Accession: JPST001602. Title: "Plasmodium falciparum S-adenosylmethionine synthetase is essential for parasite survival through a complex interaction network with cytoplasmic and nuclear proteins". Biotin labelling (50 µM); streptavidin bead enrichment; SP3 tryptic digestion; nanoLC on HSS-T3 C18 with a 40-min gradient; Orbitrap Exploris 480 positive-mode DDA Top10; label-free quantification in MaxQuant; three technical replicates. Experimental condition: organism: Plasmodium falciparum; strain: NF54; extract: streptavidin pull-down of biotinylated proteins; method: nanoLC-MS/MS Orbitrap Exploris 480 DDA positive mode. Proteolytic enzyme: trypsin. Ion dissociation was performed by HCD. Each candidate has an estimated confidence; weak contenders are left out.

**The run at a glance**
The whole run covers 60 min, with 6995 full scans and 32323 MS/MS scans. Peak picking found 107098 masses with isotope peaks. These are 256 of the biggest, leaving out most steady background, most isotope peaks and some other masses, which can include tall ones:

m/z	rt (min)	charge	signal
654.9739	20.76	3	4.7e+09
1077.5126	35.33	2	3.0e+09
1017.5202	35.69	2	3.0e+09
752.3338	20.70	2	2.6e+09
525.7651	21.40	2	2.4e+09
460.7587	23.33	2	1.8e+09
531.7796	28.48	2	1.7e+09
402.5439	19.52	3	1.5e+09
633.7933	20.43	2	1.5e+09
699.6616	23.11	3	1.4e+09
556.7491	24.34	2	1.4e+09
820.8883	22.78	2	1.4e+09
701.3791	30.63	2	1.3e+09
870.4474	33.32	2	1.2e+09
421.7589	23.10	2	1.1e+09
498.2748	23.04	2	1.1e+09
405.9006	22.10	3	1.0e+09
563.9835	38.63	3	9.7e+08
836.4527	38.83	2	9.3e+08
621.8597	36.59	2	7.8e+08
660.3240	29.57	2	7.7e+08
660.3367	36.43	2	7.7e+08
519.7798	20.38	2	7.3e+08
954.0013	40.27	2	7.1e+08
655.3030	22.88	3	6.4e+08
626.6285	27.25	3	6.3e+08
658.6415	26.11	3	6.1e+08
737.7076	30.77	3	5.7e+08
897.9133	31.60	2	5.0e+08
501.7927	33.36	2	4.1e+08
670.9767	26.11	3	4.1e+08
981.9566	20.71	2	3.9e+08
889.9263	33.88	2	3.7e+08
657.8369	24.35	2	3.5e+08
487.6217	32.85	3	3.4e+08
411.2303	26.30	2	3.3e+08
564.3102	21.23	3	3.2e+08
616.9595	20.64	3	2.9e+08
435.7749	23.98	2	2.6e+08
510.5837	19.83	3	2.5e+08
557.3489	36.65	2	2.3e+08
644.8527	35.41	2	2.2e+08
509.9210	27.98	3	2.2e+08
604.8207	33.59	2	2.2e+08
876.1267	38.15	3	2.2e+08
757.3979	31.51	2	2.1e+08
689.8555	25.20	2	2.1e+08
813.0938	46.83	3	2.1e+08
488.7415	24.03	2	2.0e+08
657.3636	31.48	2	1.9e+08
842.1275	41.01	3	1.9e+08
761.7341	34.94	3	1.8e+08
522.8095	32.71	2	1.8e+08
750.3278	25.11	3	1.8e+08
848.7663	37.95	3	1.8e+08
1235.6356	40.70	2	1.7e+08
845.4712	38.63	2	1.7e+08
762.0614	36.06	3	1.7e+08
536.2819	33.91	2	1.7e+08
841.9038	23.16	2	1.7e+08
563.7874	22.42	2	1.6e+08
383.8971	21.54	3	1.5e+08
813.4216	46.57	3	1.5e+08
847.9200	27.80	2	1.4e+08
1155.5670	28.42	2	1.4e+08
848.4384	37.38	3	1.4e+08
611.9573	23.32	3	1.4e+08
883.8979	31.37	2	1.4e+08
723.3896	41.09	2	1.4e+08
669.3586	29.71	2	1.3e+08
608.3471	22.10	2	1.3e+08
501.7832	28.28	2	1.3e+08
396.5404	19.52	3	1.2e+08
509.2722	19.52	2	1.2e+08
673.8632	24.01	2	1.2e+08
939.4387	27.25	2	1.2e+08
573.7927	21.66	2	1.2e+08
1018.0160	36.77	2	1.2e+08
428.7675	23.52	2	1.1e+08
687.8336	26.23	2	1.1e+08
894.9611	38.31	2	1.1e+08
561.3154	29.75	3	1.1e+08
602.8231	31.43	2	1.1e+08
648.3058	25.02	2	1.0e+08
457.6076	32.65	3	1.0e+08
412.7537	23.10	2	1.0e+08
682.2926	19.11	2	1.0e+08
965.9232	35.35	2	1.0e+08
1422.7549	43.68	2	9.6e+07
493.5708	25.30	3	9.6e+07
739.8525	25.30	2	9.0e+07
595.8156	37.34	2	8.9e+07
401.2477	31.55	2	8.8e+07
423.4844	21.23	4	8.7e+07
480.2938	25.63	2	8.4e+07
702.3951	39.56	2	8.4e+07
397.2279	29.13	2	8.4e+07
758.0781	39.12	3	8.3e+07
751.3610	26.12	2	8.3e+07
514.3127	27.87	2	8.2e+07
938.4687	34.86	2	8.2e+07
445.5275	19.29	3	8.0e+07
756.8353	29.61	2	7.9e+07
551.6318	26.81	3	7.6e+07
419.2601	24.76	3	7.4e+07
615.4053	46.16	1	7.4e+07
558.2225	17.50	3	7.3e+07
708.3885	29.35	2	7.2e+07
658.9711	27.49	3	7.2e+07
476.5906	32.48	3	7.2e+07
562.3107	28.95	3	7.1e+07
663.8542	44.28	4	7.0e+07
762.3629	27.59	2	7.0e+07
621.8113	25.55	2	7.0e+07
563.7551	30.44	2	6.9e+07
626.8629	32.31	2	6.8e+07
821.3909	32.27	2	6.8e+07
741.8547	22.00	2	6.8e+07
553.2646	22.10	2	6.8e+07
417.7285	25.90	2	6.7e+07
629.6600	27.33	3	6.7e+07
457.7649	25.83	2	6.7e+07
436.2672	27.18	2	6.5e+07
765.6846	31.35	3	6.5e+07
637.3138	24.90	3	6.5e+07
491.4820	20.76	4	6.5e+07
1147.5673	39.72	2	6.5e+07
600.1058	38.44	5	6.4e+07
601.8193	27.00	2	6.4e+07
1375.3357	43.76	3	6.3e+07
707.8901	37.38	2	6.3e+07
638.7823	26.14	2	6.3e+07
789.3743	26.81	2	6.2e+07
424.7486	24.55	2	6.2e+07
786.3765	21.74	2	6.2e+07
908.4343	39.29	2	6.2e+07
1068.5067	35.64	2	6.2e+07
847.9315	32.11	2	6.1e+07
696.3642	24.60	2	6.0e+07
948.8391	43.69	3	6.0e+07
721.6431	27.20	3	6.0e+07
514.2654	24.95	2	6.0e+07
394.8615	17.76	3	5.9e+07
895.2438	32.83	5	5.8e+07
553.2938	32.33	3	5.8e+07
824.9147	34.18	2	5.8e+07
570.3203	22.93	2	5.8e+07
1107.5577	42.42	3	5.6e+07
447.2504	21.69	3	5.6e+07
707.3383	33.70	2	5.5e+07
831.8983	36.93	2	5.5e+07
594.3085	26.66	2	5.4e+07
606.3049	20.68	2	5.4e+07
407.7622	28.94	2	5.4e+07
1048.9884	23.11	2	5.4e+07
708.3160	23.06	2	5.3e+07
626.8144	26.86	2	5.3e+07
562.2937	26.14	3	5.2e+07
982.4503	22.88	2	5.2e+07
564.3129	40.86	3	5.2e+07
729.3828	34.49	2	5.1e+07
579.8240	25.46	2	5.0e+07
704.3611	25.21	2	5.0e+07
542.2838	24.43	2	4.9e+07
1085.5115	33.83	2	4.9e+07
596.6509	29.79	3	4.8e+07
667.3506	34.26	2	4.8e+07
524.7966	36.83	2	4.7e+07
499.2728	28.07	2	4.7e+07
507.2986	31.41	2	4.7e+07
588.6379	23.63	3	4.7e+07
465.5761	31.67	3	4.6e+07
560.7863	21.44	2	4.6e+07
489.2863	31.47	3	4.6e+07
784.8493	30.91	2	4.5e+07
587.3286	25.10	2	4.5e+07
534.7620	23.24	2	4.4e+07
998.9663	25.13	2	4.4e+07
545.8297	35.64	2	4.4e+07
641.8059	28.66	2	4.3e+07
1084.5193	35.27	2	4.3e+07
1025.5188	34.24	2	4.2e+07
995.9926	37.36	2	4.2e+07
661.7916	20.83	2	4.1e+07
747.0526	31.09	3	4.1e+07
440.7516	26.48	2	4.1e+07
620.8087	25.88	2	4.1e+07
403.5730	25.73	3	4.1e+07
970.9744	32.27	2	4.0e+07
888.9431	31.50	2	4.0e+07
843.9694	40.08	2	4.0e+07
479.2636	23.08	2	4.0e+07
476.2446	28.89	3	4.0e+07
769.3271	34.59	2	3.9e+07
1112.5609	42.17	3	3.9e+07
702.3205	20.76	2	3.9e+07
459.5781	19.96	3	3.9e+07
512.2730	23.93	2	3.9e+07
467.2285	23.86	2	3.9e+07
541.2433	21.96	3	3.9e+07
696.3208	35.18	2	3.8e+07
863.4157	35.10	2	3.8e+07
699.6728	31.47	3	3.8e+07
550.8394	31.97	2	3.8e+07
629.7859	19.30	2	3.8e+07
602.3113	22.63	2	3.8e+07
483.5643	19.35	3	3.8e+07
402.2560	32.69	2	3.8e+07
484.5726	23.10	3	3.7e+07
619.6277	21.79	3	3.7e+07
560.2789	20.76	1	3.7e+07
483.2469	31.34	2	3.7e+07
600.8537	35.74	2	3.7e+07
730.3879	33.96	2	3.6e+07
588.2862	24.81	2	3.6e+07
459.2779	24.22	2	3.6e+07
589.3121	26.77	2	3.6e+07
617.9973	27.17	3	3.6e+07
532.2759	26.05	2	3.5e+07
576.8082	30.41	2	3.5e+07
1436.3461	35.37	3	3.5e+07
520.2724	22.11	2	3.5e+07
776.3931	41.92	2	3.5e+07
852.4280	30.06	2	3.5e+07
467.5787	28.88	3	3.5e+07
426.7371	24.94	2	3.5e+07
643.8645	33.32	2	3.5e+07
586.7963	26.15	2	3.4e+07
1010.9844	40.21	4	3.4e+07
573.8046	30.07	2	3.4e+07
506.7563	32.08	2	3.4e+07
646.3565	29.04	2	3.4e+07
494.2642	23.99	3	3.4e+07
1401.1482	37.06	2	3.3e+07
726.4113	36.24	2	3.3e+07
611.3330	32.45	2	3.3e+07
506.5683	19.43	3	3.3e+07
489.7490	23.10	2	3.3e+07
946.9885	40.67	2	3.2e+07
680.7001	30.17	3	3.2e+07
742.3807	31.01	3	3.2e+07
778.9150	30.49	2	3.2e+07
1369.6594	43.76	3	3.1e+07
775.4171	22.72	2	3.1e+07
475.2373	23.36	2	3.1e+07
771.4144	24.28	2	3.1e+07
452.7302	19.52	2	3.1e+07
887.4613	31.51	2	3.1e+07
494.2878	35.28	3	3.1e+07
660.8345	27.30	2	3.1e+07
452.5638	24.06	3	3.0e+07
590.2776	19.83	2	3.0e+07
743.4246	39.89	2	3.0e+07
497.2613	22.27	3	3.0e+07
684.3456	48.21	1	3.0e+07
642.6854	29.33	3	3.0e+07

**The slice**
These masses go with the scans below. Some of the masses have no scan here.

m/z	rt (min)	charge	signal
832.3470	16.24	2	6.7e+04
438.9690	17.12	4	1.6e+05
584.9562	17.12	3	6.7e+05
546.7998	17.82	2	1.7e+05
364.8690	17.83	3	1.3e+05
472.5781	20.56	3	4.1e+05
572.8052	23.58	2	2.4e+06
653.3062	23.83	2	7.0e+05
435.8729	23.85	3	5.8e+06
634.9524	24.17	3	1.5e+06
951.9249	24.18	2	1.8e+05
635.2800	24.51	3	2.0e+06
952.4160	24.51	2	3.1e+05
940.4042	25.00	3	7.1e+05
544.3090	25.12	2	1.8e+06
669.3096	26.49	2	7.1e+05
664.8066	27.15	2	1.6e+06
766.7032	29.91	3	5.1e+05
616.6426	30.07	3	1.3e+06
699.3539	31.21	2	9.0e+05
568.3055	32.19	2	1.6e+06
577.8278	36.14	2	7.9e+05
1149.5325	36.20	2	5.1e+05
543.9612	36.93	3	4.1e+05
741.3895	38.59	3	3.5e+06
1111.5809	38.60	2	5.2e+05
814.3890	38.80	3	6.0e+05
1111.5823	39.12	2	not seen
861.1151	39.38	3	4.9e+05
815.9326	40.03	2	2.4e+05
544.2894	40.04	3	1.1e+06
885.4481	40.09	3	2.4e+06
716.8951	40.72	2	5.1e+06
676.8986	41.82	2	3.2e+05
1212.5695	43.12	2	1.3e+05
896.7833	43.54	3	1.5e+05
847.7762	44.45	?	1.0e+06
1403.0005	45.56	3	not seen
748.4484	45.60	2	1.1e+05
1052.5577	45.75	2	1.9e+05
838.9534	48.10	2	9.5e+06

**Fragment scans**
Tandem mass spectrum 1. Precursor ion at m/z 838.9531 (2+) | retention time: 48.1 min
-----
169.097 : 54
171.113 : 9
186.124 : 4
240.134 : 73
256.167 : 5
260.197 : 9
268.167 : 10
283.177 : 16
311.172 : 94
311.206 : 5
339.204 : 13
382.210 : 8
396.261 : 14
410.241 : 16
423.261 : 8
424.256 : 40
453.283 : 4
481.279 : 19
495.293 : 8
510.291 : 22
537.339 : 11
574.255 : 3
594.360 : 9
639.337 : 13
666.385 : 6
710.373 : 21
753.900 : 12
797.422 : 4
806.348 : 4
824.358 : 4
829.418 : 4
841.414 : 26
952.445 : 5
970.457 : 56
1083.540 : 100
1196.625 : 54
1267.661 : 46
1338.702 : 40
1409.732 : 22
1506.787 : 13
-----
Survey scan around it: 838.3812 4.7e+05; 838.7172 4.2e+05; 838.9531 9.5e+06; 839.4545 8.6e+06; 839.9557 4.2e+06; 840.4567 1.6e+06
Suggested sequence: VAPAAAIIEMAESYLK (99%)
Peak labels:
* 169.097 = internal-AP
* 171.113 = b2
* 240.134 = internal-APA
* 256.167 = internal-AAI
* 260.197 = y2
* 268.167 = b3
* 311.172 = internal-APAA
* 311.206 = a4
* 339.204 = b4
* 410.241 = b5
* 423.261 = y3
* 424.256 = internal-PAAAI
* 453.283 = a6
* 481.279 = b6
* 510.291 = y4
* 537.339 = internal-PAAAII
* 594.360 = b7
* 639.337 = y5
* 710.373 = y6
* 753.900 = y14^2+
* 841.414 = y7
* 952.445 = y8-H2O
* 970.457 = y8
* 1083.540 = y9
* 1196.625 = y10
* 1267.661 = y11
* 1338.702 = y12
* 1409.732 = y13
* 1506.787 = y14

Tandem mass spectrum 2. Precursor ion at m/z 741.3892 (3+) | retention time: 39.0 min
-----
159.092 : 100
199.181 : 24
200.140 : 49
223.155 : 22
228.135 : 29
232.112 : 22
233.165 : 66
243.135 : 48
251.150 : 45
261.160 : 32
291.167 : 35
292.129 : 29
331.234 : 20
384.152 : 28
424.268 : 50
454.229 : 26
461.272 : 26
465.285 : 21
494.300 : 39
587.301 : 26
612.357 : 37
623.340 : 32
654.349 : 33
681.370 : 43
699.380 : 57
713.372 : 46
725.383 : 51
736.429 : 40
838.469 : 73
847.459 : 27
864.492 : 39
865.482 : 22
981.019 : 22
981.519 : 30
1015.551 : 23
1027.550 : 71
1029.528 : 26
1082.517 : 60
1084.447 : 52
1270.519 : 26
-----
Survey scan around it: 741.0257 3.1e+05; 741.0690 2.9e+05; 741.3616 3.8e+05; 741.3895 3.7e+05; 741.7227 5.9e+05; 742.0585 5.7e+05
Suggested sequence: HLTIFSPDGNLYQIEYAIK (99%)
Peak labels:
* 223.155 = a2
* 251.150 = b2
* 331.234 = y3
* 384.152 = internal-PDGN
* 465.285 = b4
* 494.300 = y4
* 612.357 = b5
* 623.340 = y5
* 681.370 = b6-H2O
* 699.380 = b6
* 736.429 = y6
* 847.459 = y7-NH3
* 864.492 = y7
* 1027.550 = y8
* 1029.528 = b18-H2O^2+
* 1082.517 = b10
Likely co-fragmented peptide: C(cam)VDIHESENWILASLYSGK, 3+, precursor 741.03. Ions: y3 291.167, y4 454.229, y6 654.349, y7 725.383, y8 838.469, b9 1084.447, b10 1270.519

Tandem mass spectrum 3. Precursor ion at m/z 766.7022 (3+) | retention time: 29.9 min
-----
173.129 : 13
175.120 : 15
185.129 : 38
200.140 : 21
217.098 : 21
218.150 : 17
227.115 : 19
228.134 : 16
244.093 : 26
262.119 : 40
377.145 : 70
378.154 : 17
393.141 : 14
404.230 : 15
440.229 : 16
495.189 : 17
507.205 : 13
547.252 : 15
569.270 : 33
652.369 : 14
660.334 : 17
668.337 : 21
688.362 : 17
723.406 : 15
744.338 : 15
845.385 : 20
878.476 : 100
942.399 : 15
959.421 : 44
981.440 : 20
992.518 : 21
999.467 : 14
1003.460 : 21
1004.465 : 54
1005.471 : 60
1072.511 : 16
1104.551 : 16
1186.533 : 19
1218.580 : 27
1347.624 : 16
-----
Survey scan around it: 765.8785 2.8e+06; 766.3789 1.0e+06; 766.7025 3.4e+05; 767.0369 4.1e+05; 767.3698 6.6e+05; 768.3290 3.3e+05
Suggested sequence: INSHIDMTSININTNEYYR (90%)
Peak labels:
* 175.120 = y1
* 200.140 = a2
* 228.134 = b2
* 744.338 = y5
* 845.385 = y6
* 942.399 = y7-NH3
* 959.421 = y7
* 981.440 = b9-H2O
* 999.467 = b9
* 1072.511 = y8
* 1186.533 = y9

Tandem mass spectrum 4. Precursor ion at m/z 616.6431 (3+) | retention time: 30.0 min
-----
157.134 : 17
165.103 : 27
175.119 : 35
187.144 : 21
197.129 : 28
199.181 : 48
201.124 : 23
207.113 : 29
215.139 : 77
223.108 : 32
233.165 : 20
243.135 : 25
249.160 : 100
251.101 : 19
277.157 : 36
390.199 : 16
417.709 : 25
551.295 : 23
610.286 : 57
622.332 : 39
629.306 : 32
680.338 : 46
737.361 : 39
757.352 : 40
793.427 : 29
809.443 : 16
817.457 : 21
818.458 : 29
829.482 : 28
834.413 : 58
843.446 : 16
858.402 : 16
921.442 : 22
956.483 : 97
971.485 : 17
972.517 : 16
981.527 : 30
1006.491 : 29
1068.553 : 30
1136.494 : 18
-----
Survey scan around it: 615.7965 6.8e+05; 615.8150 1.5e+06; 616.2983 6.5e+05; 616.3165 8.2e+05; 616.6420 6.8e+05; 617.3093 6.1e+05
Suggested sequence: ELILDKDYTFGYNEK (90%)
Peak labels:
* 215.139 = a2
* 243.135 = b2
* 390.199 = y3
* 610.286 = y5
* 757.352 = y6
* 809.443 = b7-H2O
* 858.402 = y7
* 1136.494 = y9

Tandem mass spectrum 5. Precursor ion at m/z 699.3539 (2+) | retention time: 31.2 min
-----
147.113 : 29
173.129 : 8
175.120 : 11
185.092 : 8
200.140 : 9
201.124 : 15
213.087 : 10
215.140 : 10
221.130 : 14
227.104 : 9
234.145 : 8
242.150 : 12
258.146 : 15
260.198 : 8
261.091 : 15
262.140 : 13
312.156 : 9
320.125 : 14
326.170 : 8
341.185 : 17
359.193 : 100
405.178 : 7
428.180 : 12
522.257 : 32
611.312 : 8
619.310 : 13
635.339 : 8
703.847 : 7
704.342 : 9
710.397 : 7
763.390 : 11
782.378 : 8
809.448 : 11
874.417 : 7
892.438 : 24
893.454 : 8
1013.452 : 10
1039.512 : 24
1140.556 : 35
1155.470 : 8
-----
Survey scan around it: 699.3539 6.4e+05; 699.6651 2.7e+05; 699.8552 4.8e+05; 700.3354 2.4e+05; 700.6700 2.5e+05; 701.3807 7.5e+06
Suggested sequence: SGITFEQLYPDK (99%)
Peak labels:
* 147.113 = y1
* 185.092 = internal-PD-CO
* 213.087 = internal-PD
* 215.140 = internal-IT
* 242.150 = internal-QL
* 258.146 = b3
* 262.140 = y2
* 341.185 = b4-H2O
* 359.193 = b4
* 405.178 = internal-FEQ
* 522.257 = y4
* 635.339 = y5
* 892.438 = y7
* 1039.512 = b9
* 1140.556 = y9

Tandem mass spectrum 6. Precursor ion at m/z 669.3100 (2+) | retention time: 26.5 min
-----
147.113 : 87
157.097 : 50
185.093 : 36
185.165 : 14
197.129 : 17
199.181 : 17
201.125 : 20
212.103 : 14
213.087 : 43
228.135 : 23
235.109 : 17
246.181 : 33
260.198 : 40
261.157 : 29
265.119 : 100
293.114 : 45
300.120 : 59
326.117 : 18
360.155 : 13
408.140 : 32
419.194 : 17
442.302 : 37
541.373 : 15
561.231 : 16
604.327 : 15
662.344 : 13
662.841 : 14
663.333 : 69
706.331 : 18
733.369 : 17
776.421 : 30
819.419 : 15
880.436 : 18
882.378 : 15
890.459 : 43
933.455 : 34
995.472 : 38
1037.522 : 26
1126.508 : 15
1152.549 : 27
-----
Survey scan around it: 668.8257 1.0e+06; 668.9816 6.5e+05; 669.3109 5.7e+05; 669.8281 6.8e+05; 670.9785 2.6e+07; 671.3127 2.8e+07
Suggested sequence: NPMDFETIENK (99%)
Peak labels:
* 147.113 = y1
* 212.103 = b2
* 261.157 = y2
* 326.117 = b3-NH3
* 604.327 = y5
* 733.369 = y6
* 880.436 = y7
* 995.472 = y8
* 1126.508 = y9
Likely co-fragmented peptide: SPDFNISSNDLK, 2+, precursor 668.83. Ions: b2 185.093, y2 260.198, b3 300.120, b5 561.231, y6 663.333, y8 890.459, y9 1037.522, y10 1152.549

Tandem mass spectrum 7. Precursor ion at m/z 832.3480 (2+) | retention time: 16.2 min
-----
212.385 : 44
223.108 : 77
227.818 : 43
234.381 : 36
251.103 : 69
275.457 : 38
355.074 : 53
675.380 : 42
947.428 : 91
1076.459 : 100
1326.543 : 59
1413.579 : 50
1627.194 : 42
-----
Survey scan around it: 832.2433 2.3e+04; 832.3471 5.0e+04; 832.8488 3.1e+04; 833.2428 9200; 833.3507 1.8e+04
Suggested sequence: SYSSYENQNDDVSR (90%)
Peak labels:
* 223.108 = a2
* 251.103 = b2
* 947.428 = y8
* 1076.459 = y9
* 1326.543 = y11
* 1413.579 = y12

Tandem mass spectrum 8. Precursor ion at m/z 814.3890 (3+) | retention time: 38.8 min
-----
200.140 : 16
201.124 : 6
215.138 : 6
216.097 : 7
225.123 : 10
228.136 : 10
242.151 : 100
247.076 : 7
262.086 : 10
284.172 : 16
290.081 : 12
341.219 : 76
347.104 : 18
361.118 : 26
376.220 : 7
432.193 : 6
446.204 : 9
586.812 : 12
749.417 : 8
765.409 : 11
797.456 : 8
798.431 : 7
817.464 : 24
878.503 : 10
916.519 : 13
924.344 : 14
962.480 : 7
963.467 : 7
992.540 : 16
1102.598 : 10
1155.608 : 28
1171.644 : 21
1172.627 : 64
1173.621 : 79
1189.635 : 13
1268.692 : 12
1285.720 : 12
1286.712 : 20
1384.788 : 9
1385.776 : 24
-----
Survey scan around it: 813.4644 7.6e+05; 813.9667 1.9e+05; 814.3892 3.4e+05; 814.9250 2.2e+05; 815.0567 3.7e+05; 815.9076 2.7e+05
Suggested sequence: C(cam)EGIGYDELSQSWVSTFVVHK (90%)
Peak labels:
* 228.136 = internal-GIG
* 262.086 = a2
* 284.172 = y2
* 290.081 = b2
* 347.104 = b3
* 586.812 = y10-NH3^2+
* 817.464 = y7
* 916.519 = y8
* 924.344 = b8
* 1102.598 = y9
* 1171.644 = y10-H2O
* 1172.627 = y10-NH3
* 1173.621 = y10-NH3 13C
* 1189.635 = y10

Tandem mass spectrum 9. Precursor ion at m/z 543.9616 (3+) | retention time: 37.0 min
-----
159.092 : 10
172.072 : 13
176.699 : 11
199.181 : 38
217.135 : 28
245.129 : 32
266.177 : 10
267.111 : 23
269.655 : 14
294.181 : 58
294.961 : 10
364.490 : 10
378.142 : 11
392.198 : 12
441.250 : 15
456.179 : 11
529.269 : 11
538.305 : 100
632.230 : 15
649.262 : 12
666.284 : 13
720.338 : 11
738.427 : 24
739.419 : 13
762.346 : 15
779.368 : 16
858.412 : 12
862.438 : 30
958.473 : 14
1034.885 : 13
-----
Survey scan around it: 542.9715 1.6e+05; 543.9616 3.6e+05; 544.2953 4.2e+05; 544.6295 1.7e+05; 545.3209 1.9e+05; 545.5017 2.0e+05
Suggested sequence: NGVEHEILTVPFFK (99%)
Peak labels:
* 172.072 = b2
* 217.135 = internal-PF-CO
* 245.129 = internal-PF
* 267.111 = internal-EH
* 269.655 = y4^2+
* 294.181 = y2
* 392.198 = internal-PFF
* 441.250 = y3
* 538.305 = y4
* 649.262 = b6-NH3
* 666.284 = b6
* 738.427 = y6
* 762.346 = b7-NH3
* 779.368 = b7

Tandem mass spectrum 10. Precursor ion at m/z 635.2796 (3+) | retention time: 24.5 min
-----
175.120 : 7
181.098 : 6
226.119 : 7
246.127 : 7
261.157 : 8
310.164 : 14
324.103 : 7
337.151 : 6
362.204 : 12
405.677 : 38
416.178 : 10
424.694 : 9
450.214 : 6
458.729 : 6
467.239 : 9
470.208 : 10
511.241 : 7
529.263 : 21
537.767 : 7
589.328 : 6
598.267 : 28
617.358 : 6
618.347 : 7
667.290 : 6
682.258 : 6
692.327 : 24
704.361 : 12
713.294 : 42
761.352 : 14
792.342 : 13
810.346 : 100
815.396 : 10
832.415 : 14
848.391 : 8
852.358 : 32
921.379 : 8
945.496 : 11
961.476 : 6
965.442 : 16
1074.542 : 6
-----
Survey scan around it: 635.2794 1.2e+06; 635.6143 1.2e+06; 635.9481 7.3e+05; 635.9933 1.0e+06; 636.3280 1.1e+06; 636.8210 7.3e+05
Suggested sequence: DKGDIYC(cam)IEPN(deam)GAC(cam)YK (99%)
Peak labels:
* 226.119 = b2-H2O
* 324.103 = internal-YC(cam)
* 405.677 = y7^2+
* 416.178 = b4
* 470.208 = y3
* 529.263 = b5
* 598.267 = y5
* 692.327 = b6
* 713.294 = y6
* 810.346 = y7
* 852.358 = b7
* 921.379 = y8-H2O
* 965.442 = b8

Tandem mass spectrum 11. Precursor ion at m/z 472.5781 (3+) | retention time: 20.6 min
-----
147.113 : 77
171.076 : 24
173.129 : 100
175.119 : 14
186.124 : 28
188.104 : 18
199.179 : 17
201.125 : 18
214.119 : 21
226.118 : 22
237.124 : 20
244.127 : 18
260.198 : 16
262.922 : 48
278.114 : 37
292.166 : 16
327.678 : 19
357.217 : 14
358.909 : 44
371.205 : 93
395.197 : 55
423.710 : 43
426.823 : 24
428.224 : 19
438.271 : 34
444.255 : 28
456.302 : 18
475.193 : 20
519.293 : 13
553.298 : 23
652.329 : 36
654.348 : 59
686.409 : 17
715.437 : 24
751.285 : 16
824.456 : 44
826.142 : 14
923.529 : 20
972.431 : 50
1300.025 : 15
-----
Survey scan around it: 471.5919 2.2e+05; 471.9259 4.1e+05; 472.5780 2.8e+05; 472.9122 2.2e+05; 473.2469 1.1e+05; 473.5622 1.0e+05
Suggested sequence: NTYNVGITDYKK (98%)
Peak labels:
* 147.113 = y1
* 188.104 = a2
* 327.678 = y5^2+
* 438.271 = y3
* 475.193 = b4-H2O
* 519.293 = y9^2+
* 553.298 = y4
* 654.348 = y5
* 824.456 = y7
* 923.529 = y8

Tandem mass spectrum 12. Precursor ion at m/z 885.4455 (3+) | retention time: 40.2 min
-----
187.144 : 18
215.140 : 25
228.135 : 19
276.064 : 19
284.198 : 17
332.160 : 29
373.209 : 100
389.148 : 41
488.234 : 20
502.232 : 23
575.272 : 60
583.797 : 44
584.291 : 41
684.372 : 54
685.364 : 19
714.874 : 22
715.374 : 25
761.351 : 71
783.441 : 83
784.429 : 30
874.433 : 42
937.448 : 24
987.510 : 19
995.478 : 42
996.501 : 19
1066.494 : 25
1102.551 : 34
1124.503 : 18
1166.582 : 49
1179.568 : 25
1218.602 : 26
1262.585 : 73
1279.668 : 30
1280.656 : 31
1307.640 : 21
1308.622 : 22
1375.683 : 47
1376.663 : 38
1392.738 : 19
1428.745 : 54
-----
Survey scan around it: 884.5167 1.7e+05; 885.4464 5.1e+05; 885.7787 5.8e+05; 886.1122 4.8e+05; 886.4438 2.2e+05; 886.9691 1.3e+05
Suggested sequence: ITRPTDVPDNGLLC(cam)DLLWSDPEK (99%)
Peak labels:
* 187.144 = a2
* 215.140 = b2
* 276.064 = internal-C(cam)D
* 284.198 = internal-GLL
* 373.209 = y3
* 389.148 = internal-LC(cam)D
* 488.234 = y4
* 502.232 = internal-LLC(cam)D
* 575.272 = y5
* 583.797 = b11^2+
* 684.372 = b6
* 761.351 = y6
* 783.441 = b7
* 874.433 = y7
* 987.510 = y8
* 1102.551 = y9
* 1166.582 = b11
* 1262.585 = y10
* 1279.668 = b12
* 1392.738 = b13

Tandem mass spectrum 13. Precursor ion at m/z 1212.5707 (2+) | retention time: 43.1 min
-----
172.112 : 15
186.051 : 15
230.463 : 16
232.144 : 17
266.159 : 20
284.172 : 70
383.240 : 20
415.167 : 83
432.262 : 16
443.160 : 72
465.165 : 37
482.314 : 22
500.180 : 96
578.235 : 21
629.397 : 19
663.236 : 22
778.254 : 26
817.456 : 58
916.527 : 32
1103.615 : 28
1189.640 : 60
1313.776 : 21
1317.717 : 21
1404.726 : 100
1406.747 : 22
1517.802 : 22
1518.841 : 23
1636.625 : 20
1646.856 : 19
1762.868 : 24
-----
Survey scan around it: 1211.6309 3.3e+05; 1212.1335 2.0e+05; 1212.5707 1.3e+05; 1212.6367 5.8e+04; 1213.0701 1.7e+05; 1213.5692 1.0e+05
Relative to scan 8, this peptide measures about 17.02 Da lighter. The peaks in common include scan 8's y2, y7, y8 and y10.
Suggested sequence: C(pyrocam)EGIGYDELSQSWVSTFVVHK (70%); alternatively something unlisted (30%)
Peak labels:
* 284.172 = y2
* 383.240 = y3
* 415.167 = a4
* 443.160 = b4
* 465.165 = internal-GYDE
* 482.314 = y4
* 500.180 = b5
* 663.236 = b6
* 817.456 = y7
* 916.527 = y8
* 1189.640 = y10
* 1404.726 = y12
* 1517.802 = y13
* 1646.856 = y14

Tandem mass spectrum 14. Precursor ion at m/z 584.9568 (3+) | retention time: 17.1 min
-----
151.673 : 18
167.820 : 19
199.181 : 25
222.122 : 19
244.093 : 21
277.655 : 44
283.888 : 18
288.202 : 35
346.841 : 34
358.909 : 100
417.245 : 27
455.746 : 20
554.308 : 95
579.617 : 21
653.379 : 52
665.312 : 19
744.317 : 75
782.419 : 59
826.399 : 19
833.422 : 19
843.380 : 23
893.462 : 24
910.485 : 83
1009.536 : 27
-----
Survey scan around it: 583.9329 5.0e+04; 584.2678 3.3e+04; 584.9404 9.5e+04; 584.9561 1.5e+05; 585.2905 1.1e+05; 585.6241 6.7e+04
Suggested sequence: KQEDNEVQEVHEIR (99%)
Peak labels:
* 244.093 = internal-NE
* 277.655 = y4^2+
* 288.202 = y2
* 417.245 = y3
* 455.746 = y7^2+
* 554.308 = y4
* 653.379 = y5
* 744.317 = b6
* 782.419 = y6
* 843.380 = b7
* 893.462 = y7-NH3
* 910.485 = y7
* 1009.536 = y8

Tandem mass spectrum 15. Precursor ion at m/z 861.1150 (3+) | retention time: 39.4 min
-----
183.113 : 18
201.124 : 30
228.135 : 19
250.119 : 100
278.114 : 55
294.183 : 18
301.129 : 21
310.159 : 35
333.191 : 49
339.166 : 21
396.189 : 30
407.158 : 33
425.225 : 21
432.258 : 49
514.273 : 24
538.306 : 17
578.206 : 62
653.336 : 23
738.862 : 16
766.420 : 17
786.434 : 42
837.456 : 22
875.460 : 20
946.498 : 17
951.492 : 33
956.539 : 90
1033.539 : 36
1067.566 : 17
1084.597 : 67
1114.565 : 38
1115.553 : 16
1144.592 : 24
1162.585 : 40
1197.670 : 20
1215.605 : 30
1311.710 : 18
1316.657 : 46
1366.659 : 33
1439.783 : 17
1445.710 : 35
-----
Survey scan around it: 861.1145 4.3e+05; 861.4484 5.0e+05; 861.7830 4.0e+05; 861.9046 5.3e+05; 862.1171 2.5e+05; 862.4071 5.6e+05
Suggested sequence: GVWNLDEQTVQNLQGLK(bio)VSAR (40%); alternatively something unlisted (60%)
Peak labels:
* 333.191 = y3
* 432.258 = y4
* 786.434 = y5
* 956.539 = y7
* 1067.566 = y8-NH3
* 1084.597 = y8
* 1197.670 = y9
* 1311.710 = y10
* 1366.659 = b12-H2O
* 1439.783 = y11

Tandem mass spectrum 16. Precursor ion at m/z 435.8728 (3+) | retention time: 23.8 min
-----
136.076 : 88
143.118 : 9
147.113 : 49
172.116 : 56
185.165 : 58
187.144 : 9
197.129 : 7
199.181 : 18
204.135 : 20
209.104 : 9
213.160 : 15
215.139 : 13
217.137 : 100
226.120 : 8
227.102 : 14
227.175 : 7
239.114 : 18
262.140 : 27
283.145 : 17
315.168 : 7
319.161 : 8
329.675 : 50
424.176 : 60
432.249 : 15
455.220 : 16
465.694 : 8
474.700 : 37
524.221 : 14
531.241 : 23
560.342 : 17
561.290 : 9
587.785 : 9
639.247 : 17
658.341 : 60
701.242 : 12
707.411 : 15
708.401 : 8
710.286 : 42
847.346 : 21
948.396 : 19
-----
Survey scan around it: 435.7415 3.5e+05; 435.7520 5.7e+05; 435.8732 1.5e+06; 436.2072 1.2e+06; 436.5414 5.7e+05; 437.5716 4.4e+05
Suggested sequence: MILTHADMMDK (99%)
Peak labels:
* 147.113 = y1
* 187.144 = internal-LT-CO
* 197.129 = internal-LT-H2O
* 199.181 = internal-IL-CO
* 209.104 = internal-HA
* 215.139 = internal-LT
* 217.137 = a2
* 227.175 = internal-IL
* 239.114 = internal-TH
* 262.140 = y2
* 424.176 = y7^2+
* 465.694 = y8-H2O^2+
* 474.700 = y8^2+
* 524.221 = y4
* 531.241 = y9^2+
* 587.785 = y10^2+
* 639.247 = y5
* 710.286 = y6
* 847.346 = y7
* 948.396 = y8

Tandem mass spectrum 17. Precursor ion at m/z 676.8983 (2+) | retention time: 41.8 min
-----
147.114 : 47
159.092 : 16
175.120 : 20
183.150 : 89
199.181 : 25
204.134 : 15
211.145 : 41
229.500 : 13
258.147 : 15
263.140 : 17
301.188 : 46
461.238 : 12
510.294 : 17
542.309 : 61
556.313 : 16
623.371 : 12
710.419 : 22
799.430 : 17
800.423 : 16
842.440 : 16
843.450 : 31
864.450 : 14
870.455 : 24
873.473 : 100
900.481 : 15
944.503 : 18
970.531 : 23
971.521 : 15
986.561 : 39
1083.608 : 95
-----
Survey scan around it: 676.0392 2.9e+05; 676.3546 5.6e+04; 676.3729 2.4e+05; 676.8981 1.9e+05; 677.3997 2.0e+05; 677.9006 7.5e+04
Suggested sequence: VGIPLYSILSYK (99%)
Peak labels:
* 147.114 = y1
* 183.150 = internal-IP-CO
* 211.145 = internal-IP
* 461.238 = internal-PLYS
* 510.294 = y4
* 542.309 = y9^2+
* 623.371 = y5
* 710.419 = y6
* 873.473 = y7
* 986.561 = y8
* 1083.608 = y9

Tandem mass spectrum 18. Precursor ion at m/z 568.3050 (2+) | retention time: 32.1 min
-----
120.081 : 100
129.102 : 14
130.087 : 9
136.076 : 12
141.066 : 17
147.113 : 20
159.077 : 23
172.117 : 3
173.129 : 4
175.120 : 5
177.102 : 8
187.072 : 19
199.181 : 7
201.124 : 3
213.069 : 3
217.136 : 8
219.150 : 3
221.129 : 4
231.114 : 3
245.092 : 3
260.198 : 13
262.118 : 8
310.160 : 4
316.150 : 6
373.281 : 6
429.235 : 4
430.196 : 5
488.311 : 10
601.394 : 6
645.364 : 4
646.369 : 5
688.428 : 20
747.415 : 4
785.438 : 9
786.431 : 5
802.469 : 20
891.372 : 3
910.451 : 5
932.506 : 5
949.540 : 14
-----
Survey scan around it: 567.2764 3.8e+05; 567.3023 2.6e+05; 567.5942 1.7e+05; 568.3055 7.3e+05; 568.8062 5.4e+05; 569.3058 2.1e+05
Suggested sequence: GEFNSIDILK (99%)
Peak labels:
* 120.081 = immonium F
* 129.102 = y1-H2O
* 130.087 = y1-NH3
* 147.113 = y1
* 159.077 = a2
* 173.129 = internal-SI-CO
* 187.072 = b2
* 201.124 = internal-SI
* 260.198 = y2
* 262.118 = internal-FN
* 316.150 = internal-SID
* 373.281 = y3
* 429.235 = internal-SIDI
* 430.196 = internal-NSID
* 488.311 = y4
* 601.394 = y5
* 688.428 = y6
* 785.438 = y7-NH3
* 802.469 = y7
* 932.506 = y8-NH3
* 949.540 = y8

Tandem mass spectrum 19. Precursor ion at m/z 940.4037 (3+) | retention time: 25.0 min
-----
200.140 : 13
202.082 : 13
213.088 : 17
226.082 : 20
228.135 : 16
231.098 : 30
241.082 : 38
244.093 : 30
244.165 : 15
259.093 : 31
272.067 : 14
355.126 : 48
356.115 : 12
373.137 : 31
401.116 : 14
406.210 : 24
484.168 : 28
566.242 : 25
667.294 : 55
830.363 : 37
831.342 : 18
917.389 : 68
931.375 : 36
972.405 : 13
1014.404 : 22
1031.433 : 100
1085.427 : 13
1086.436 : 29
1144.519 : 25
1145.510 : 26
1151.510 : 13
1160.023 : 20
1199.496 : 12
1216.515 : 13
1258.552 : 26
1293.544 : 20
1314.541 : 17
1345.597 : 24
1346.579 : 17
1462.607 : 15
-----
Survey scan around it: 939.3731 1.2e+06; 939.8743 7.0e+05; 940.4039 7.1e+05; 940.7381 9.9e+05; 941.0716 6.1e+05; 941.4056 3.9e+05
Suggested sequence: EENEEQTSHLNYSNLNSYTC(cam)C(cam)VK (99%)
Peak labels:
* 200.140 = internal-LN-CO
* 202.082 = internal-SN
* 226.082 = internal-EN-H2O
* 228.135 = internal-LN
* 231.098 = a2
* 241.082 = b2-H2O
* 244.093 = internal-EN
* 259.093 = b2
* 355.126 = b3-H2O
* 356.115 = b3-NH3
* 373.137 = b3
* 406.210 = y3
* 484.168 = b4-H2O
* 566.242 = y4
* 667.294 = y5
* 830.363 = y6
* 917.389 = y7
* 1014.404 = y8-NH3
* 1031.433 = y8
* 1144.519 = y9
* 1258.552 = y10
* 1293.544 = b11-H2O
* 1345.597 = y11

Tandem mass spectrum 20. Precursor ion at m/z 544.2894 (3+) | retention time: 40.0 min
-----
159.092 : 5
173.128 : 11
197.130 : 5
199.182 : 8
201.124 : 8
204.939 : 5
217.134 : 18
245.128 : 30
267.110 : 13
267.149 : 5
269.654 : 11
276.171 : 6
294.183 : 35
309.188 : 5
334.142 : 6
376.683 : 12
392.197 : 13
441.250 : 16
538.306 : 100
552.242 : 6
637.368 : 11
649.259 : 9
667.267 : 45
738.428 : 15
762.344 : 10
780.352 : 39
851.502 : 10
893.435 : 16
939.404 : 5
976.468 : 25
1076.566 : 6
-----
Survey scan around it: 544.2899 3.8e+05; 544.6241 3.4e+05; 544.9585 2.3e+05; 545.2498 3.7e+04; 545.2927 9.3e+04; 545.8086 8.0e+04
Compared with scan 9, the neutral mass is about 0.98 Da heavier. Recurring here: that scan's y2, y3, y4, y4^2+ and y6. Moved by the same mass: scan 9's b6 to 667.267, b7 to 780.352.
Suggested sequence: N(deam)GVEHEILTVPFFK (95%)
Peak labels:
* 173.128 = internal-TV-CO
* 197.130 = internal-VP
* 201.124 = internal-TV
* 217.134 = internal-PF-CO
* 245.128 = internal-PF
* 267.110 = internal-EH
* 269.654 = y4^2+
* 276.171 = y2-H2O
* 294.183 = y2
* 334.142 = b6^2+
* 392.197 = internal-PFF
* 441.250 = y3
* 538.306 = y4
* 637.368 = y5
* 649.259 = b6-H2O
* 667.267 = b6
* 738.428 = y6
* 762.344 = b7-H2O
* 780.352 = b7
* 851.502 = y7
* 893.435 = b8
* 976.468 = b9-H2O

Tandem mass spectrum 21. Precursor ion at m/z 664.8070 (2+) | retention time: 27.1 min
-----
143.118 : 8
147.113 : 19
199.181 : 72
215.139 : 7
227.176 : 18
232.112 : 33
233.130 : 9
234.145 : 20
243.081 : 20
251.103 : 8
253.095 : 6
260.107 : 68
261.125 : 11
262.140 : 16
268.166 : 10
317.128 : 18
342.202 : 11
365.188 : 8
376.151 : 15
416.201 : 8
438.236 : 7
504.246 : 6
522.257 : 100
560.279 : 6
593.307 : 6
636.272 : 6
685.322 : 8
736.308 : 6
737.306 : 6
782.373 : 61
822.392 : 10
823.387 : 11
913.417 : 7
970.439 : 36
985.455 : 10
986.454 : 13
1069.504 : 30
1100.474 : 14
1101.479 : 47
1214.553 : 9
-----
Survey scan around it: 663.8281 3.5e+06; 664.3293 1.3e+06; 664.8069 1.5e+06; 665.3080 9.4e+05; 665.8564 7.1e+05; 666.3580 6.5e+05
Suggested sequence: VC(cam)VGMPYPYDK (99%)
Peak labels:
* 147.113 = y1
* 232.112 = a2
* 233.130 = internal-PY-CO
* 260.107 = b2
* 261.125 = internal-PY
* 262.140 = y2
* 317.128 = internal-C(cam)VG
* 376.151 = internal-PYD
* 416.201 = b4
* 504.246 = y4-H2O
* 522.257 = y4
* 636.272 = internal-PYPYD
* 685.322 = y5
* 782.373 = y6
* 913.417 = y7
* 970.439 = y8
* 1069.504 = y9

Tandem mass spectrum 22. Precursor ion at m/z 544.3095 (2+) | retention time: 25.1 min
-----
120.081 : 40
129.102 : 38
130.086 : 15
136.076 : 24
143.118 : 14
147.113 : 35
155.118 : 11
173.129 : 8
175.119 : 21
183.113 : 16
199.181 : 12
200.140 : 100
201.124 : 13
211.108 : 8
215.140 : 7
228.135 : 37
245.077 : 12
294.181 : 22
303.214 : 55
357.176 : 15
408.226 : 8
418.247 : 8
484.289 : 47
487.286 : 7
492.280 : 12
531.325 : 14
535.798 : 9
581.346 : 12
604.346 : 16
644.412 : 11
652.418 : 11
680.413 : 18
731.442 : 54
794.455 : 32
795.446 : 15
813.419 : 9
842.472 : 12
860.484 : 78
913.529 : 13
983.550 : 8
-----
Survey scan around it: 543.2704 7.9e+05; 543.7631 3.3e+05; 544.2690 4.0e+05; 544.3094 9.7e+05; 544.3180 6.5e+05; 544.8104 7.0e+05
Suggested sequence: NLESLIDKR (99%)
Peak labels:
* 173.129 = internal-SL-CO
* 175.119 = y1
* 183.113 = internal-SL-H2O
* 200.140 = a2
* 201.124 = internal-SL
* 211.108 = b2-NH3
* 228.135 = b2
* 303.214 = y2
* 357.176 = b3
* 487.286 = y8^2+
* 531.325 = y4
* 535.798 = parent-NH3^2+
* 644.412 = y5
* 731.442 = y6
* 842.472 = y7-H2O
* 860.484 = y7
Likely co-fragmented peptide: LRVDPVNFK, 2+, precursor 544.32. Ions: y1 147.113, y2 294.181, y3 408.226, b4 484.289, y5 604.346, b6 680.413, b7 794.455

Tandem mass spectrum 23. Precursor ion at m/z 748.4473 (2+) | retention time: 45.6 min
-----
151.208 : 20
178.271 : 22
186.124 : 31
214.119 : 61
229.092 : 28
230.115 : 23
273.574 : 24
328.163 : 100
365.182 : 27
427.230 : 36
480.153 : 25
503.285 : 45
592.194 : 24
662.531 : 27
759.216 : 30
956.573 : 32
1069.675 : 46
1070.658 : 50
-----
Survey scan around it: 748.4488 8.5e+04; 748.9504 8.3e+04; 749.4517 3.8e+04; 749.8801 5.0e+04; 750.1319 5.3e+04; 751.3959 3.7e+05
Suggested sequence: VNNVINLLINEIK (90%)
Peak labels:
* 186.124 = a2
* 214.119 = b2
* 229.092 = internal-NN
* 328.163 = b3
* 427.230 = b4
* 503.285 = y4
* 956.573 = y8
* 1069.675 = y9

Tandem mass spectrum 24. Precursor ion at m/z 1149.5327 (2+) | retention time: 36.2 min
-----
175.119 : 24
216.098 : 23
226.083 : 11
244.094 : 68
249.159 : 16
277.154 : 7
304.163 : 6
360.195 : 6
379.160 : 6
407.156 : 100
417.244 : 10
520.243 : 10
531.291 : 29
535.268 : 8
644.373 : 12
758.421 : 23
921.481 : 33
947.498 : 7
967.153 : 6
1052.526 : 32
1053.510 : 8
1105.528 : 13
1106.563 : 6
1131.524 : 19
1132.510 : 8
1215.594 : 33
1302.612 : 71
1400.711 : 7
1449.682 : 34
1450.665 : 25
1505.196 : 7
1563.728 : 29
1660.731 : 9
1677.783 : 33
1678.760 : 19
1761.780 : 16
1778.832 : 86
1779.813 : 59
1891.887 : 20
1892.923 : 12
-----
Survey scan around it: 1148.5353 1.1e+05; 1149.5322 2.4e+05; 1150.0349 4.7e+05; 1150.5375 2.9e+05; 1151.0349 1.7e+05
Suggested sequence: NEYITNNFSYMYNINLER (99%)
Peak labels:
* 175.119 = y1
* 216.098 = a2
* 226.083 = b2-H2O
* 244.094 = b2
* 249.159 = internal-YI-CO
* 277.154 = internal-YI
* 304.163 = y2
* 379.160 = a3
* 407.156 = b3
* 417.244 = y3
* 520.243 = b4
* 531.291 = y4
* 644.373 = y5
* 758.421 = y6
* 921.481 = y7
* 1052.526 = y8
* 1215.594 = y9
* 1302.612 = y10
* 1449.682 = y11
* 1563.728 = y12
* 1660.731 = y13-NH3
* 1677.783 = y13
* 1761.780 = y14-NH3
* 1778.832 = y14
* 1891.887 = y15

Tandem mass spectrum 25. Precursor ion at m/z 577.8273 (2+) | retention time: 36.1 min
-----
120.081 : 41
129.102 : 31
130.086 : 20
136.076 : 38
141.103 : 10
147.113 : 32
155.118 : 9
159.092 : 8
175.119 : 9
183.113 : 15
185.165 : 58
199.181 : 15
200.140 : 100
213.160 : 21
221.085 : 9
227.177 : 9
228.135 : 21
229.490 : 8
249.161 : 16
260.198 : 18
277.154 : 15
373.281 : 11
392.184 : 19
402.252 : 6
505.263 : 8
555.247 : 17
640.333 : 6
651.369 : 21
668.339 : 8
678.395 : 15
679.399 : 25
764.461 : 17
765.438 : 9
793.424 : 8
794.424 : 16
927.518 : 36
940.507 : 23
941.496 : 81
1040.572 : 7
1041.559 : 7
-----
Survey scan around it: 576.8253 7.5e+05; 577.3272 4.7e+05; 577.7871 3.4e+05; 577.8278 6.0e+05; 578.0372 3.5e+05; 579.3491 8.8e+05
Suggested sequence: NIYIYDIIK (99%)
Peak labels:
* 129.102 = y1-H2O
* 130.086 = y1-NH3
* 136.076 = immonium Y
* 147.113 = y1
* 200.140 = a2
* 228.135 = b2
* 260.198 = y2
* 373.281 = y3
* 392.184 = internal-IYD
* 505.263 = internal-IYDI
* 555.247 = internal-YIYD
* 651.369 = y5
* 764.461 = y6
* 927.518 = y7

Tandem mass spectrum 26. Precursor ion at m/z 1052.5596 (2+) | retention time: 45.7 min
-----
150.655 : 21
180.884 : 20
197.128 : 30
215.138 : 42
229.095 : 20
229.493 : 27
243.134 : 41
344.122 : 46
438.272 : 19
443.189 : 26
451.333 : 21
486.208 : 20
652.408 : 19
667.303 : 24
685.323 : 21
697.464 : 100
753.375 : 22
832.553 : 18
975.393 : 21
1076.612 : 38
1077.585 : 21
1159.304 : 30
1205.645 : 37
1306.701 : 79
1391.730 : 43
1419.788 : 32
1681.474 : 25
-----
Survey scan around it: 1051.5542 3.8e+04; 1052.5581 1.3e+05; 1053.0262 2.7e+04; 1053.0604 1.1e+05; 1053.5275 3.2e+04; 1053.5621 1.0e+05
Suggested sequence: EIVNNDITEMFTPINILK (90%)
Peak labels:
* 215.138 = a2
* 229.095 = internal-NN
* 243.134 = b2
* 344.122 = internal-NND
* 438.272 = internal-PINI
* 443.189 = internal-VNND
* 667.303 = b6-H2O
* 685.323 = b6
* 697.464 = y6
* 1076.612 = y9
* 1205.645 = y10
* 1306.701 = y11
* 1419.788 = y12

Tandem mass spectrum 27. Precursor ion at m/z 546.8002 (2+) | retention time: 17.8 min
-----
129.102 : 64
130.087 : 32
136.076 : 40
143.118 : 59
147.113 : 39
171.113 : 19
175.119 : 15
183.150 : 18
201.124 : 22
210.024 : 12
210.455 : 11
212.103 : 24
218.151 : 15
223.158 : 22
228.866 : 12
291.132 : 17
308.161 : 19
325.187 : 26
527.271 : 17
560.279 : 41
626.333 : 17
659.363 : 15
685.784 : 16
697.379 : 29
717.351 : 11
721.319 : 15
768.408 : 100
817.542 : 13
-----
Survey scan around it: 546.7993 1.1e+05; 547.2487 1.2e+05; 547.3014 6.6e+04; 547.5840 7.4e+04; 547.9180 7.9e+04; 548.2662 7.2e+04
Suggested sequence: NPIAAVTHNR (99%)
Peak labels:
* 175.119 = y1
* 212.103 = b2
* 308.161 = b3-NH3
* 325.187 = b3
* 527.271 = y4
* 626.333 = y5
* 697.379 = y6
* 768.408 = y7

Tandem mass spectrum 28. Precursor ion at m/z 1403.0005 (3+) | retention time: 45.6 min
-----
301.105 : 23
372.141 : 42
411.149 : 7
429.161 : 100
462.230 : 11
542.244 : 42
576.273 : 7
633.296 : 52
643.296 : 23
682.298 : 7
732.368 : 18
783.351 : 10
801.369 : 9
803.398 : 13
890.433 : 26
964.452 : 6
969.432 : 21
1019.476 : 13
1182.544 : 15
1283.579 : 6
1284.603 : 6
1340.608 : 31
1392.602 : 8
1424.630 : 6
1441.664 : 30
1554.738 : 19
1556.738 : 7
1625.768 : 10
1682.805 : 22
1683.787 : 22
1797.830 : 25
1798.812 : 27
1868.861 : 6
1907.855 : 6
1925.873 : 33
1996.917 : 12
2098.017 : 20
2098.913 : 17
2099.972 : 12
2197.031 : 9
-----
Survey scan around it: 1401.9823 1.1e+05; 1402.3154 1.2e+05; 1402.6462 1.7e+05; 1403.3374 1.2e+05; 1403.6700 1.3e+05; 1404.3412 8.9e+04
Suggested sequence: no confident match

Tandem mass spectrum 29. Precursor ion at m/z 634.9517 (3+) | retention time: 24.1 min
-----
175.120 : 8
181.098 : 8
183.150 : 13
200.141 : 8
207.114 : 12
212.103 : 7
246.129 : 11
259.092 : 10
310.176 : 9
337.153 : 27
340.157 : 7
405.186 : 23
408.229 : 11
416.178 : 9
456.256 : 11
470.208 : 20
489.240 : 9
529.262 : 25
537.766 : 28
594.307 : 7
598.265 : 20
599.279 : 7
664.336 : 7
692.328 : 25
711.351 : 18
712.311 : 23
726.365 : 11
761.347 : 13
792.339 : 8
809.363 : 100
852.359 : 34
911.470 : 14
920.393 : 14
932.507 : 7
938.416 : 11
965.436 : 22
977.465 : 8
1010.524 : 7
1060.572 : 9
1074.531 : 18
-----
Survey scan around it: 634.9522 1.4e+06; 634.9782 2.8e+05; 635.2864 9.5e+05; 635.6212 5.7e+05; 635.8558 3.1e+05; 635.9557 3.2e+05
Compared with scan 10, the neutral mass is about 0.98 Da lighter. Recurring here: that scan's b4, b5, b6, b7, b8, y3 and y5. Shifted by that mass, divided by the ion's charge: that scan's y6 to 712.311, y7 to 809.363, y7^2+ to 405.186.
Suggested sequence: DKGDIYC(cam)IEPNGAC(cam)YK (99%)
Peak labels:
* 212.103 = internal-PN
* 310.176 = y2
* 405.186 = y7^2+
* 416.178 = b4
* 470.208 = y3
* 529.262 = b5
* 598.265 = y5
* 664.336 = a6
* 692.328 = b6
* 712.311 = y6
* 792.339 = y7-NH3
* 809.363 = y7
* 852.359 = b7
* 920.393 = y8-H2O
* 938.416 = y8
* 965.436 = b8

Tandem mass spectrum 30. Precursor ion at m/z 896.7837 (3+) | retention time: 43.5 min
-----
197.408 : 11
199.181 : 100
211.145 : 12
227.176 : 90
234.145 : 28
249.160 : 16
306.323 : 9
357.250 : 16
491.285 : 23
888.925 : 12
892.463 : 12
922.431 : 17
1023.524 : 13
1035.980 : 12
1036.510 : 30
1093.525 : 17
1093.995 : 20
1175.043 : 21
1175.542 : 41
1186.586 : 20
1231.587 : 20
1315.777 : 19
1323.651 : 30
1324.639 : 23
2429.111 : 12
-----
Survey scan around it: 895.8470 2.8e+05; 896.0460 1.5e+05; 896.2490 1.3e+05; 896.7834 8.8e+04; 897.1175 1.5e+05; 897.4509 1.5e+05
Suggested sequence: ILIYDNYDEIIHYMSNSITGVSK (90%)
Peak labels:
* 199.181 = a2
* 227.176 = b2
* 234.145 = y2
* 491.285 = y5
* 888.925 = y16-NH3^2+
* 892.463 = y9
* 1023.524 = y10
* 1035.980 = y18^2+
* 1093.525 = y19^2+
* 1175.043 = y20^2+
* 1175.542 = y20^2+ 13C
* 1186.586 = y11
* 1231.587 = y21^2+
* 1323.651 = y12

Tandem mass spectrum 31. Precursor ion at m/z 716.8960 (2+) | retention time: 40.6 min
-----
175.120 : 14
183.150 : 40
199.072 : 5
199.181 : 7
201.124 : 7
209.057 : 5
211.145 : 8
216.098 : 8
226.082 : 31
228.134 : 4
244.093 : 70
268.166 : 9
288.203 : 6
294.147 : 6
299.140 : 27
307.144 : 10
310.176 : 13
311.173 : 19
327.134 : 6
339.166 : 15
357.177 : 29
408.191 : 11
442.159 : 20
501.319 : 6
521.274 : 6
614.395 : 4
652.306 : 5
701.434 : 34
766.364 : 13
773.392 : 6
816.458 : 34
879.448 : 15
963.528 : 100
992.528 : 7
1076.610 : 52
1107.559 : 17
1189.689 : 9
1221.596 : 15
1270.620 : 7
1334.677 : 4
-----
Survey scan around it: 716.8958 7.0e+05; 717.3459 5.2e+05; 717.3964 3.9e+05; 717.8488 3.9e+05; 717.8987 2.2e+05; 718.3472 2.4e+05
Suggested sequence: ENIIFDSINVLR (99%)
Peak labels:
* 175.120 = y1
* 201.124 = internal-SI
* 216.098 = a2
* 226.082 = b2-H2O
* 228.134 = internal-NI
* 244.093 = b2
* 288.203 = y2
* 339.166 = b3-H2O
* 357.177 = b3
* 501.319 = y4
* 614.395 = y5
* 701.434 = y6
* 816.458 = y7
* 963.528 = y8
* 1076.610 = y9
* 1189.689 = y10
Likely co-fragmented peptide: YYDILNMLTC(cam)K, 2+, precursor 717.35. Ions: y2 307.144, b2 327.134, y3 408.191, b3 442.159, y4 521.274, y6 766.364, y7 879.448, y8 992.528, y9 1107.559, y10 1270.620

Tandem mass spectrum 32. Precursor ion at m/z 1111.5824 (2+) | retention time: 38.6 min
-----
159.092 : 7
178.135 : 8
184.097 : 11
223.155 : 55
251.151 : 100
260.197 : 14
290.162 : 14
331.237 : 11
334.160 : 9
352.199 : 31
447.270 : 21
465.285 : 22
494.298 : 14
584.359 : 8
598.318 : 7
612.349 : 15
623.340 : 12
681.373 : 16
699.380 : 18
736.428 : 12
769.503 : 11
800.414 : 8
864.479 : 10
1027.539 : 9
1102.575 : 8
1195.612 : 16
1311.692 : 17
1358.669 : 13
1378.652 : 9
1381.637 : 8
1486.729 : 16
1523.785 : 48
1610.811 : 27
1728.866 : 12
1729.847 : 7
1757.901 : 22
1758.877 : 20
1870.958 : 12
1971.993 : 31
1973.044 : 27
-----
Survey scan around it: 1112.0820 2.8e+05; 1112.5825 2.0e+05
The same neutral mass as scan 2, in a different charge state and at about the same time. The peaks in common include that scan's b5, b6, y3, y4, y5, y6, y7 and y8.
Suggested sequence: HLTIFSPDGNLYQIEYAIK (99%)
Peak labels:
* 223.155 = a2
* 251.151 = b2
* 260.197 = y2
* 331.237 = y3
* 352.199 = b3
* 447.270 = b4-H2O
* 465.285 = b4
* 494.298 = y4
* 584.359 = a5
* 598.318 = b11^2+
* 612.349 = b5
* 623.340 = y5
* 681.373 = b6-H2O
* 699.380 = b6
* 736.428 = y6
* 800.414 = b14^2+
* 864.479 = y7
* 1027.539 = y8
* 1102.575 = parent-H2O^2+
* 1195.612 = b11
* 1311.692 = y11
* 1358.669 = b12
* 1486.729 = b13
* 1523.785 = y13
* 1610.811 = y14
* 1728.866 = b15
* 1757.901 = y15
* 1870.958 = y16
* 1971.993 = y17

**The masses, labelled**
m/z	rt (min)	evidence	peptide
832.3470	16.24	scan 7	SYSSYENQNDDVSR
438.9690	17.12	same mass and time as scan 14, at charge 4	KQEDNEVQEVHEIR
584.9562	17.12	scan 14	KQEDNEVQEVHEIR
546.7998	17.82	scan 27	NPIAAVTHNR
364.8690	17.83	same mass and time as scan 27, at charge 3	NPIAAVTHNR
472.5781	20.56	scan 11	NTYNVGITDYKK
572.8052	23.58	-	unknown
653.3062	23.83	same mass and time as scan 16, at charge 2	MILTHADMMDK
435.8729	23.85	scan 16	MILTHADMMDK
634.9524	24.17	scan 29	DKGDIYC(cam)IEPNGAC(cam)YK
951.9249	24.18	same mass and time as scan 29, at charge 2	DKGDIYC(cam)IEPNGAC(cam)YK
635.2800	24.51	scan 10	DKGDIYC(cam)IEPN(deam)GAC(cam)YK
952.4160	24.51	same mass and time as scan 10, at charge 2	DKGDIYC(cam)IEPN(deam)GAC(cam)YK
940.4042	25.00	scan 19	EENEEQTSHLNYSNLNSYTC(cam)C(cam)VK
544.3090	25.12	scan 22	NLESLIDKR
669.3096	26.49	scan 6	NPMDFETIENK
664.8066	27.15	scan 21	VC(cam)VGMPYPYDK
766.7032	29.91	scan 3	INSHIDMTSININTNEYYR
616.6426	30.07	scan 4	ELILDKDYTFGYNEK
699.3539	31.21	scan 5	SGITFEQLYPDK
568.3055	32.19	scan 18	GEFNSIDILK
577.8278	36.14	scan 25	NIYIYDIIK
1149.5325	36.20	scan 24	NEYITNNFSYMYNINLER
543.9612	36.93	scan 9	NGVEHEILTVPFFK
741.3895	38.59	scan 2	HLTIFSPDGNLYQIEYAIK
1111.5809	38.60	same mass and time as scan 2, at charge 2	HLTIFSPDGNLYQIEYAIK
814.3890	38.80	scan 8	C(cam)EGIGYDELSQSWVSTFVVHK
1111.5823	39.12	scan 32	HLTIFSPDGNLYQIEYAIK
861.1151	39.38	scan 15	GVWNLDEQTVQNLQGLK(bio)VSAR (only a guess)
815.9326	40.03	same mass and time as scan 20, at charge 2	N(deam)GVEHEILTVPFFK
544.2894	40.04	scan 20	N(deam)GVEHEILTVPFFK
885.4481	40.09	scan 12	ITRPTDVPDNGLLC(cam)DLLWSDPEK
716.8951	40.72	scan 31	ENIIFDSINVLR
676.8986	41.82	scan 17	VGIPLYSILSYK
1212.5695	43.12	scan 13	C(pyrocam)EGIGYDELSQSWVSTFVVHK (uncertain)
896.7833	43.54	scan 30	ILIYDNYDEIIHYMSNSITGVSK
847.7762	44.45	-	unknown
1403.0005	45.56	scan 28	unknown
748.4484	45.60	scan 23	VNNVINLLINEIK
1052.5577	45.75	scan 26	EIVNNDITEMFTPINILK
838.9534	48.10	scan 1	VAPAAAIIEMAESYLK